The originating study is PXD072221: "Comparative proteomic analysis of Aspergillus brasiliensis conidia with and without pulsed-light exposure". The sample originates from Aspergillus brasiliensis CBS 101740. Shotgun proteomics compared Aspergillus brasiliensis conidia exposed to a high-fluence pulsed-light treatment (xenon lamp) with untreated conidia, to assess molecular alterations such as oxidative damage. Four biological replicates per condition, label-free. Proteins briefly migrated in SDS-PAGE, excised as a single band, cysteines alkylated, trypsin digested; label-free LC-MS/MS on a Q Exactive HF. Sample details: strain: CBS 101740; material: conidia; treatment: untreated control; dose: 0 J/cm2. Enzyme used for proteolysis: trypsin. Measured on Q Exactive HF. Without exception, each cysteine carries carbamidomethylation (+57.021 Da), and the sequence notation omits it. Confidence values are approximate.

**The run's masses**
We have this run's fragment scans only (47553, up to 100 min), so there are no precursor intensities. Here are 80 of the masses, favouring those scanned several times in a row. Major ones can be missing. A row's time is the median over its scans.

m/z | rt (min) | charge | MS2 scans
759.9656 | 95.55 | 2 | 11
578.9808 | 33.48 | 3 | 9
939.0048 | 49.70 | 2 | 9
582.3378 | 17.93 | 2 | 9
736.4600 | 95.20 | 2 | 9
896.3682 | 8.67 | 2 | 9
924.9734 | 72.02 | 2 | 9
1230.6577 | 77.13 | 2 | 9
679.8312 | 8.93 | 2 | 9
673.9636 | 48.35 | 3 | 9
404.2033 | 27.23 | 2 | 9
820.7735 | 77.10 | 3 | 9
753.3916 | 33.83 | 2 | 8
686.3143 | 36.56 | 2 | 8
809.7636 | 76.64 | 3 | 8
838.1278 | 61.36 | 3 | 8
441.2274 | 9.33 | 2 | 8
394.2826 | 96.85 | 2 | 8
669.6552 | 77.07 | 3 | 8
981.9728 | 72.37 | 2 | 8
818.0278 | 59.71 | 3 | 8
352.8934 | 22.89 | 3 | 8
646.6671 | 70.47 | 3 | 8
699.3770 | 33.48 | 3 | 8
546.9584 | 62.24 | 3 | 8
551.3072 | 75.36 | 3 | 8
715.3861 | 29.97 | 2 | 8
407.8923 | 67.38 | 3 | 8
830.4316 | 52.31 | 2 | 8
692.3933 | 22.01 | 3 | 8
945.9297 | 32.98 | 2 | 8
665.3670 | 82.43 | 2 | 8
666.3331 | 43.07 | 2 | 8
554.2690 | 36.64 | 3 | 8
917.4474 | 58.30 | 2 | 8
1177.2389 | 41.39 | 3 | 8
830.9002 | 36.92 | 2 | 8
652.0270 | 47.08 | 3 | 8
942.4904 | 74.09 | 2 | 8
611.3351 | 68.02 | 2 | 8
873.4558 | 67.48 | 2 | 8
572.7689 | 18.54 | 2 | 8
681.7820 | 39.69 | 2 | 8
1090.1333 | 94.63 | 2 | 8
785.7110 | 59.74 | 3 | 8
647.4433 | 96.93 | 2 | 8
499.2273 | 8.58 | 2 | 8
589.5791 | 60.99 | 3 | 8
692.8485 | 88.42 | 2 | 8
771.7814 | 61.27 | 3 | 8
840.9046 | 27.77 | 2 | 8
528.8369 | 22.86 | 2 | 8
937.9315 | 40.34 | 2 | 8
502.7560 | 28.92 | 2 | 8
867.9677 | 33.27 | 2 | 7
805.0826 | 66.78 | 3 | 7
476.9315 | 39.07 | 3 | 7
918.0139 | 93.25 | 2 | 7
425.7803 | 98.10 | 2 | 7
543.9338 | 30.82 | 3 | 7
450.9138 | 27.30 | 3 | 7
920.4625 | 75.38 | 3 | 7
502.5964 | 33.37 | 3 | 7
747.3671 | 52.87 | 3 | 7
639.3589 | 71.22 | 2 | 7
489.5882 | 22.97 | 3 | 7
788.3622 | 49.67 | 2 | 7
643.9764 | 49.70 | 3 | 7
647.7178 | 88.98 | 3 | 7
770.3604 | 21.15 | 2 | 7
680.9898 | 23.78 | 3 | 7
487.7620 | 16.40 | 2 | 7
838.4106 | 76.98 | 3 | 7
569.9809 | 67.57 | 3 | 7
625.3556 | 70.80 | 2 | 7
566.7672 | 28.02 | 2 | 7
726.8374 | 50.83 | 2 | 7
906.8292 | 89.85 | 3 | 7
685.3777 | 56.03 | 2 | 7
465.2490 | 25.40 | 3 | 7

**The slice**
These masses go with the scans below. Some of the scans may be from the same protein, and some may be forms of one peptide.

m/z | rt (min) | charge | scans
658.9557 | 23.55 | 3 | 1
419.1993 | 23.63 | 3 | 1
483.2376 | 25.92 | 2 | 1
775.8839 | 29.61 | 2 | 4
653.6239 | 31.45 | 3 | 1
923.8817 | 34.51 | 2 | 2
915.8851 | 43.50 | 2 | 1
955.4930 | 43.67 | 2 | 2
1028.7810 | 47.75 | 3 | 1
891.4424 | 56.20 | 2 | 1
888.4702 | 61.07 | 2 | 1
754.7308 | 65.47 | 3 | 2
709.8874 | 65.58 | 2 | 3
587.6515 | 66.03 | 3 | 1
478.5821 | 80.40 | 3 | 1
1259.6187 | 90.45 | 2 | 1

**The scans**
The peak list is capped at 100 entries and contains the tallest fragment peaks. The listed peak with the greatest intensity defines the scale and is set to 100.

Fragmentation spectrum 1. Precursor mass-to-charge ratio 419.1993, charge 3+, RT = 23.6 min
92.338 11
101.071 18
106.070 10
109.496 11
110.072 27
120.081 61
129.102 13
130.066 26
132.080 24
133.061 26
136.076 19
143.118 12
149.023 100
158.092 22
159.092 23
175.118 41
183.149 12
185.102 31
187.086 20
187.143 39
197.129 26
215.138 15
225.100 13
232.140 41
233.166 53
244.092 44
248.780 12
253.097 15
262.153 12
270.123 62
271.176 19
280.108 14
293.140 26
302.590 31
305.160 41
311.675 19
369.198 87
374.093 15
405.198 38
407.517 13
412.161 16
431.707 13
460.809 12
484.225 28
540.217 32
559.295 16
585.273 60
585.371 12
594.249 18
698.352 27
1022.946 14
Fragment assignments: 175.118 (y1 +R) | 232.140 (y2 +G) | 369.198 (y3 +H) | 185.102 (y3++) | 484.225 (y4 +D) | 585.273 (y5 +T) | 293.140 (y5++) | 698.352 (y6 +L) | 158.092 (y1-NH3) | 405.198 (y7-NH3++) | 412.161 (b3-H2O) | 540.217 (b4-H2O) | 101.071 (a1) | 110.072 (Imm-H) | 159.092 (Imm-W)
Match: QWDQLTDHGR
P(correct): 0.99

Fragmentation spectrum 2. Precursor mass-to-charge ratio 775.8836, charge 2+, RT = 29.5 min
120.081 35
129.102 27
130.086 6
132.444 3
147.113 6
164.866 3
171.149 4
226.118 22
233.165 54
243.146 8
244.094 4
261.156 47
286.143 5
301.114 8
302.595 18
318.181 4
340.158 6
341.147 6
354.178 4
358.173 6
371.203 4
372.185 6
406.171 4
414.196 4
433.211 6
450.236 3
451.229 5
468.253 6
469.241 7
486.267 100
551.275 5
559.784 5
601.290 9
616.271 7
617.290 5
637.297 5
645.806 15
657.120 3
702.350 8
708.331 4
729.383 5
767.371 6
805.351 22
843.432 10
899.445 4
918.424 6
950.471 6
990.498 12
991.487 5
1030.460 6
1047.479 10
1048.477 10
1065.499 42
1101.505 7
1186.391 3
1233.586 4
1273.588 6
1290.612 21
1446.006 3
Fragment assignments: 147.113 (y1 +K) | 486.267 (y4 +PQN) | 601.290 (y5 +D) | 729.383 (y6 +K) | 843.432 (y7 +N) | 990.498 (y8 +F) | 559.784 (y9++ +Q) | 1233.586 (y10 +D) | 617.290 (y10++) | 702.350 (y12++ +LG) | 261.156 (b2 +FL) | 318.181 (b3 +G) | 433.211 (b4 +D) | 708.331 (b6 +QF) | 950.471 (b8 +NK) | 1065.499 (b9 +D) | 1290.612 (b11 +PQ) | 645.806 (b11++) | 129.102 (y1-H2O) | 130.086 (y1-NH3) | 371.203 (y3-H2O) | 372.185 (y3-NH3) | 468.253 (y4-H2O) | 469.241 (y4-NH3) | 551.275 (y9-NH3++) | 243.146 (b2-H2O) | 805.351 (b7-NH3) | 1047.479 (b9-H2O) | 1048.477 (b9-NH3) | 1273.588 (b11-NH3) | 637.297 (b11-NH3++) | 233.165 (a2) | 767.371 (parent-NH3++) | 226.118 (internal PQ) | 244.094 (internal DQ) | 301.114 (internal GDQ) | 341.147 (internal DPQ) | 358.173 (internal NKD) | 414.196 (internal LGDQ) | 120.081 (Imm-F)
Match: FLGDQFNKDPQNK
P(correct): 0.99

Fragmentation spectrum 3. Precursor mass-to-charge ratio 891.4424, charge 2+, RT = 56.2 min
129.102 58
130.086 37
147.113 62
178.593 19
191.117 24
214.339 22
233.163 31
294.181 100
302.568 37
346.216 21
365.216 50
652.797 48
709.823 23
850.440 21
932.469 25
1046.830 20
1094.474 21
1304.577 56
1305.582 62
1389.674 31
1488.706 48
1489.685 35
Fragment assignments: 147.113 (y1 +K) | 294.181 (y2 +F) | 365.216 (y3 +A) | 850.440 (y8) | 1304.577 (b12) | 652.797 (b12++) | 1488.706 (b14 +IA) | 129.102 (y1-H2O) | 130.086 (y1-NH3) | 1389.674 (y13-NH3) | 233.163 (a2) | 1305.582 (b12 iso1)
Match: LFDDLGRDNSGNIAFK
P(correct): 0.90

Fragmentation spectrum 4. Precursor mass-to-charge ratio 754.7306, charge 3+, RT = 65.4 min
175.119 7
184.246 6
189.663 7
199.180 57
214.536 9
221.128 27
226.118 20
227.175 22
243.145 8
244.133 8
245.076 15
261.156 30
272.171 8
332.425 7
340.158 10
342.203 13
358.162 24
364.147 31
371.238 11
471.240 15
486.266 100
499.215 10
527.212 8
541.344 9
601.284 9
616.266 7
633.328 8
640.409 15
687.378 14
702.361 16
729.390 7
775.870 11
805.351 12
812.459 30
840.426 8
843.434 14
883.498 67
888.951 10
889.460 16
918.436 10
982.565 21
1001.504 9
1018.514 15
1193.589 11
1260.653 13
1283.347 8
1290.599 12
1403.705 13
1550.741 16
Against scan 2, this peptide measures about 711.42 Da heavier. Recurring here: that scan's y4, y5, y6, y7 and y12++. Shifted by that mass, divided by the ion's charge: that scan's b11++ to 1001.504 (b17++ here).
Fragment assignments: 261.156 (y2 +NK) | 486.266 (y4 +PQ) | 601.284 (y5 +D) | 729.390 (y6 +K) | 843.434 (y7 +N) | 1290.599 (y11) | 1403.705 (y12 +L) | 702.361 (y12++) | 1550.741 (y13 +F) | 775.870 (y13++) | 1018.514 (y17++) | 227.175 (b2 +IL) | 342.203 (b3 +D) | 471.240 (b4 +E) | 888.951 (b15++) | 1001.504 (b17++ +PQ) | 243.145 (y2-H2O) | 244.133 (y2-NH3) | 199.180 (a2) | 226.118 (internal PQ) | 245.076 (internal DE) | 340.158 (internal PQN) | 358.162 (internal LDE) | 889.460 (b15++ iso1)
Match: ILDELKFLGDQFNKDPQNK
P(correct): 0.99
Probable second peptide in the scan: TFDYVAGDVGIVPR (2+), giving 175.119 (y1) | 272.171 (y2) | 364.147 (b3) | 371.238 (y3) | 527.212 (b4) | 541.344 (y5) | 640.409 (y6) | 812.459 (y8) | 883.498 (y9) | 982.565 (y10) | 1260.653 (y12)

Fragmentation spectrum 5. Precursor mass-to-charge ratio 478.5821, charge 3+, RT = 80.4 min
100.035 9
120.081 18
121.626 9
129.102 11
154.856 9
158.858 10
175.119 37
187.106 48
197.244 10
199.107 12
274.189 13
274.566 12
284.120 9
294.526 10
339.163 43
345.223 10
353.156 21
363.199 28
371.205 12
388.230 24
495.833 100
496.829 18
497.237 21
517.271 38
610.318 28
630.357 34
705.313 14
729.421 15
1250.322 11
Fragment assignments: 175.119 (y1 +R) | 274.189 (y2 +V) | 388.230 (y3 +N) | 517.271 (y4 +E) | 630.357 (y5 +L) | 729.421 (y6 +V) | 497.237 (y8++ +PE[+37.9469]) | 610.318 (y10++ +IL) | 705.313 (b6) | 371.205 (y3-NH3) | 187.106 (a2)
Match: DVILPEVLENVR with a calcium ion in place of two protons (+37.947 Da) (unlocalised)
P(correct): 0.90

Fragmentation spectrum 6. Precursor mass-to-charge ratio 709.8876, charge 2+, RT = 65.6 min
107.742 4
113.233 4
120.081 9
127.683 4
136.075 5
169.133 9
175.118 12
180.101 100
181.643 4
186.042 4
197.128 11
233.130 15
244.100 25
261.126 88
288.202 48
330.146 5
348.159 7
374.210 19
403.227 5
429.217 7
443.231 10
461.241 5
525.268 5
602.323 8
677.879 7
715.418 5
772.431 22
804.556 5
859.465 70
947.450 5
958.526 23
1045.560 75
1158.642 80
Fragment assignments: 175.118 (y1 +R) | 288.202 (y2 +L) | 403.227 (y3 +D) | 602.323 (y5 +QA) | 772.431 (y7 +GI) | 859.465 (y8 +S) | 958.526 (y9 +V) | 1045.560 (y10 +S) | 1158.642 (y11 +I) | 261.126 (b2 +IM[+15.9949]) | 374.210 (b3 +I) | 461.241 (b4 +S) | 197.128 (b2-CH4SO) | 443.231 (b4-H2O) | 233.130 (a2) | 330.146 (internal M[+15.9949]IS-H2O) | 348.159 (internal M[+15.9949]IS)
Match: IM[+15.9949]ISVSGIQADLR
P(correct): 0.99

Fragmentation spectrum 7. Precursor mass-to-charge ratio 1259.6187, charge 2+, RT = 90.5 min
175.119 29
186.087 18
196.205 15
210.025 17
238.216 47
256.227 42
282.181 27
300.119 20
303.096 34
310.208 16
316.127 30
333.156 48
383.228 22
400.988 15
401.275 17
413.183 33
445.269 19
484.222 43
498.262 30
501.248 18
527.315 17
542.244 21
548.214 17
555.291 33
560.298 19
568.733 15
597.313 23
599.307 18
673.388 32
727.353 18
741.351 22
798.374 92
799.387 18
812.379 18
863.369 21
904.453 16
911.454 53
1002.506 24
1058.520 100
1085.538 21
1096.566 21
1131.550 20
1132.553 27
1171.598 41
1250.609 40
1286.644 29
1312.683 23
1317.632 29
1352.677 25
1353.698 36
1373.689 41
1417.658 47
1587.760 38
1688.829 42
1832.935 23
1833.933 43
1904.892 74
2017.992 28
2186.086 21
Fragment assignments: 498.262 (y4) | 555.291 (y5 +G) | 741.351 (y7 +GE) | 798.374 (y8 +G) | 911.454 (y9 +L) | 1058.520 (y10 +F) | 1171.598 (y11 +I) | 1286.644 (y12 +D) | 1417.658 (y13 +M) | 1587.760 (y15 +GI) | 1688.829 (y16 +T) | 1904.892 (y18 +TD) | 2017.992 (y19 +I) | 2186.086 (y21 +PA) | 186.087 (b2 +QG) | 333.156 (b3 +F) | 501.248 (b5 +PA) | 316.127 (b3-NH3) | 413.183 (b4-NH3) | 484.222 (b5-NH3) | 597.313 (b6-NH3) | 812.379 (b8-H2O) | 1250.609 (parent-H2O++) | 282.181 (internal PAI) | 383.228 (internal PAIT)
Match: QGFPAITDTGIMDIFLGGEGFGFK
P(correct): 0.99

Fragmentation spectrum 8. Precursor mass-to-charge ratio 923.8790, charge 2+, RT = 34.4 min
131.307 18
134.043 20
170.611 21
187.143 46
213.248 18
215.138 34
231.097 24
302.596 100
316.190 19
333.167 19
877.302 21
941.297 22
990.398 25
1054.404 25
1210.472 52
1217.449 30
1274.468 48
Fragment assignments: 941.297 (y7) | 1054.404 (y8 +I) | 1217.449 (y9 +Y) | 1274.468 (y10 +G) | 215.138 (b2 +TL) | 316.190 (b3 +T) | 877.302 (y7-CH4SO) | 1210.472 (y10-CH4SO) | 187.143 (a2) | 231.097 (internal TE)
Match: TLTEQGYIM[+15.9949]DDDCNR
P(correct): 0.90

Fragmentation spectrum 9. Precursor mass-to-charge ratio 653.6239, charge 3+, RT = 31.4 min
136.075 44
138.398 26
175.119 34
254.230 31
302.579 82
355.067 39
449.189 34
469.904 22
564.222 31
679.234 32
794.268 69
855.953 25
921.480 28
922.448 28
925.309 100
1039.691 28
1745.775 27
Fragment assignments: 175.119 (y1 +R) | 449.189 (y3 +CN) | 564.222 (y4 +D) | 679.234 (y5 +D) | 794.268 (y6 +D) | 925.309 (y7 +M) | 921.480 (b8) | 136.075 (Imm-Y)
Match: KTLTEQGYIMDDDCNR
P(correct): 0.90

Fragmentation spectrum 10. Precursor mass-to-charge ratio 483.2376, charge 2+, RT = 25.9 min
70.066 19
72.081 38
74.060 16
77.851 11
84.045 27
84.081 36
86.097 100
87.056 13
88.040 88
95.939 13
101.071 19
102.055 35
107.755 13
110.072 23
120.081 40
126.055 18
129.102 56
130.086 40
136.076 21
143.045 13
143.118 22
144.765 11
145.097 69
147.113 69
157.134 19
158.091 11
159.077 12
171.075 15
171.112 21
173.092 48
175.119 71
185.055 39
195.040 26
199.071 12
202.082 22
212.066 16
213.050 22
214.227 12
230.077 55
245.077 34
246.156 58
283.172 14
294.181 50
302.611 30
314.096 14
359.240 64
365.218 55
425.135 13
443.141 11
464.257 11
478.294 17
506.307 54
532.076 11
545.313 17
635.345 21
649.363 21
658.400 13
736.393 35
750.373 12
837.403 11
Against scan 3, the neutral mass is about 816.41 Da lighter. The peaks in common include that scan's y1, y2 and y3.
Fragment assignments: 147.113 (y1 +K) | 294.181 (y2 +F) | 365.218 (y3 +A) | 649.363 (y6 +GNI) | 736.393 (y7 +S) | 230.077 (b2 +DN) | 129.102 (y1-H2O) | 130.086 (y1-NH3) | 212.066 (b2-H2O) | 213.050 (b2-NH3) | 88.040 (a1) | 202.082 (a2) | 84.081 (Imm-K-NH3) | 86.097 (Imm-L/I) | 87.056 (Imm-N) | 120.081 (Imm-F)
Match: DNSGNIAFK
P(correct): 0.99

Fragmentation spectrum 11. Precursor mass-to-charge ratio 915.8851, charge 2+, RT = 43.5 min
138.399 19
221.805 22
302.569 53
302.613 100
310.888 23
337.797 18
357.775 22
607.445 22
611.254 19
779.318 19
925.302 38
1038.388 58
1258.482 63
Fragment assignments: 925.302 (y7) | 1038.388 (y8 +I) | 1258.482 (y10 +GY)
Match: TLTEQGYIMDDDCNR
P(correct): 0.60

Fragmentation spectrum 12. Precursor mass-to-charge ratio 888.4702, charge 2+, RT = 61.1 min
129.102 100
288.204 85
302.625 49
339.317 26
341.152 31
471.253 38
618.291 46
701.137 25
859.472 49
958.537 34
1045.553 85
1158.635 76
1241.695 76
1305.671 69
Compared with scan 6, the neutral mass is about 357.17 Da heavier. Recurring here: scan 6's y2, y8, y9, y10 and y11. Moved by the same mass: scan 6's b2 to 618.291 (b5 here).
Fragment assignments: 288.204 (y2 +LR) | 859.472 (y8) | 958.537 (y9 +V) | 1045.553 (y10 +S) | 1158.635 (y11 +I) | 1305.671 (y12 +M[+15.9949]) | 471.253 (b4) | 618.291 (b5 +M[+15.9949]) | 341.152 (b3-NH3)
Match: DNKIM[+15.9949]ISVSGIQADLR
P(correct): 0.90

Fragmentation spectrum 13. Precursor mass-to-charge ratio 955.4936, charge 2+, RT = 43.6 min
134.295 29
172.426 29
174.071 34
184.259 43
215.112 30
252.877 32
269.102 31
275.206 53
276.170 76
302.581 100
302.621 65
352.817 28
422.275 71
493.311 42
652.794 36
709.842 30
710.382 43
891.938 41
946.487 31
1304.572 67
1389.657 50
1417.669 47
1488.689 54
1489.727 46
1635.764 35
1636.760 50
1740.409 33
Compared with scan 3, this peptide measures about 128.10 Da heavier. Shared peaks include scan 3's b12, b12++ and b14. Shifted by that mass: scan 3's y2 to 422.275 (y3 here), y3 to 493.311 (y4 here).
Fragment assignments: 275.206 (y2 +KK) | 422.275 (y3 +F) | 493.311 (y4 +A) | 710.382 (y13++) | 1304.572 (b12) | 652.794 (b12++) | 1417.669 (b13 +I) | 1488.689 (b14 +A) | 1635.764 (b15 +F) | 946.487 (parent-H2O++) | 1636.760 (b15 iso1)
Match: LFDDLGRDNSGNIAFKK
P(correct): 0.90

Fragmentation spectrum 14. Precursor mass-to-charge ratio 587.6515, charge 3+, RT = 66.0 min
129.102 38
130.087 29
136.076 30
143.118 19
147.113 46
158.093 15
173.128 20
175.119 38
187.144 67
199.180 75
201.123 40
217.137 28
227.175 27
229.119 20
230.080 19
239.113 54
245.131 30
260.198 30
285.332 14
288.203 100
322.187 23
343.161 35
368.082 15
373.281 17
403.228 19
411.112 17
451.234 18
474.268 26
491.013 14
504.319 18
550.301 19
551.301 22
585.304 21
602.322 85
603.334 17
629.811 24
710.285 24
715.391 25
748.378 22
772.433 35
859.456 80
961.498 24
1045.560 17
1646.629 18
Fragment assignments: 175.119 (y1 +R) | 288.203 (y2 +L) | 403.228 (y3 +D) | 474.268 (y4 +A) | 602.322 (y5 +Q) | 772.433 (y7 +GI) | 859.456 (y8 +S) | 1045.560 (y10 +SV) | 230.080 (b2 +DN) | 715.391 (b6) | 158.093 (y1-NH3) | 585.304 (y5-NH3)
Match: DNKIMISVSGIQADLR as its M+1 isotope
P(correct): 0.99

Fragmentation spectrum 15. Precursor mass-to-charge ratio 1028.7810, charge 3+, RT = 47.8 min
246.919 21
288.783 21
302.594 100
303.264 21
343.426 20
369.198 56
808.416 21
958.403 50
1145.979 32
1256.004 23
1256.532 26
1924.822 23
Fragment assignments: 369.198 (y3 +HGR) | 958.403 (y15++) | 1145.979 (y18++ +IM[+15.9949]D) | 1256.004 (y20++ +GY) | 808.416 (y7-H2O)
Match: TLTEQGYIM[+15.9949]DDDCNRQWDQLTDHGR as its M+1 isotope
P(correct): 0.60

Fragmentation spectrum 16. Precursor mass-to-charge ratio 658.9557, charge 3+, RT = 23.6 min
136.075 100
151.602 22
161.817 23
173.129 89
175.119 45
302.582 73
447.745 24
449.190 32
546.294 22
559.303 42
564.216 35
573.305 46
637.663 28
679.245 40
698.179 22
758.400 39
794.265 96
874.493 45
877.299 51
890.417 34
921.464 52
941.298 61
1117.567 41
Against scan 9, the neutral mass is about 16.00 Da heavier. Recurring here: that scan's b8, y1, y3, y4, y5 and y6. Shifted by that mass: that scan's y7 to 941.298.
Fragment assignments: 175.119 (y1 +R) | 449.190 (y3 +CN) | 564.216 (y4 +D) | 679.245 (y5 +D) | 794.265 (y6 +D) | 941.298 (y7 +M[+15.9949]) | 758.400 (b7) | 921.464 (b8 +Y) | 877.299 (y7-CH4SO) | 136.075 (Imm-Y)
Match: KTLTEQGYIM[+15.9949]DDDCNR
P(correct): 0.99

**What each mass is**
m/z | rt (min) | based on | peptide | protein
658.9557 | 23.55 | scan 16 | KTLTEQGYIM[+15.9949]DDDCNR | Uncharacterized protein (A0A1L9USW0)
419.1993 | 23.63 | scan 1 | QWDQLTDHGR | Uncharacterized protein (A0A1L9USW0)
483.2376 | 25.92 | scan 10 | DNSGNIAFK | Uncharacterized protein (A0A1L9USW0)
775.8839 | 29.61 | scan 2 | FLGDQFNKDPQNK | Uncharacterized protein (A0A1L9USW0)
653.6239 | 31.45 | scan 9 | KTLTEQGYIMDDDCNR | Uncharacterized protein (A0A1L9USW0)
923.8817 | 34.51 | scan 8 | TLTEQGYIM[+15.9949]DDDCNR | Uncharacterized protein (A0A1L9USW0)
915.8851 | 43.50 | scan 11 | TLTEQGYIMDDDCNR (uncertain) | Uncharacterized protein (A0A1L9USW0), if the peptide is right
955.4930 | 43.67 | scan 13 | LFDDLGRDNSGNIAFKK | Uncharacterized protein (A0A1L9USW0)
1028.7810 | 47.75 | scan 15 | TLTEQGYIM[+15.9949]DDDCNRQWDQLTDHGR as its M+1 isotope (uncertain) | Uncharacterized protein (A0A1L9USW0), if the peptide is right
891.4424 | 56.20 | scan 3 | LFDDLGRDNSGNIAFK | Uncharacterized protein (A0A1L9USW0)
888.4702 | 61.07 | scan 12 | DNKIM[+15.9949]ISVSGIQADLR | Uncharacterized protein (A0A1L9USW0)
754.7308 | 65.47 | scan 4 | ILDELKFLGDQFNKDPQNK | Uncharacterized protein (A0A1L9USW0)
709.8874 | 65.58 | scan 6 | IM[+15.9949]ISVSGIQADLR | Uncharacterized protein (A0A1L9USW0)
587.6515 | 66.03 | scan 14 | DNKIMISVSGIQADLR as its M+1 isotope | Uncharacterized protein (A0A1L9USW0)
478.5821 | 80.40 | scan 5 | DVILPEVLENVR with a calcium ion in place of two protons (+37.947 Da); the site is not settled | Uncharacterized protein (A0A1L9USW0)
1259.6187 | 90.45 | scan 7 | QGFPAITDTGIMDIFLGGEGFGFK | Uncharacterized protein (A0A1L9USW0)

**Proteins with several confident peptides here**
- Scans 1, 2, 3, 4, 5, 6, 7, 8, 9, 10, 12, 13, 14 and 16: 12 peptides of Uncharacterized protein (ASPBRDRAFT_119451, A0A1L9USW0). These scans cover residues 397-422, 436-454, 463-479, 487-498, 551-566 and 576-599 of its 909 residues. Scans 11 and 15 may belong here too.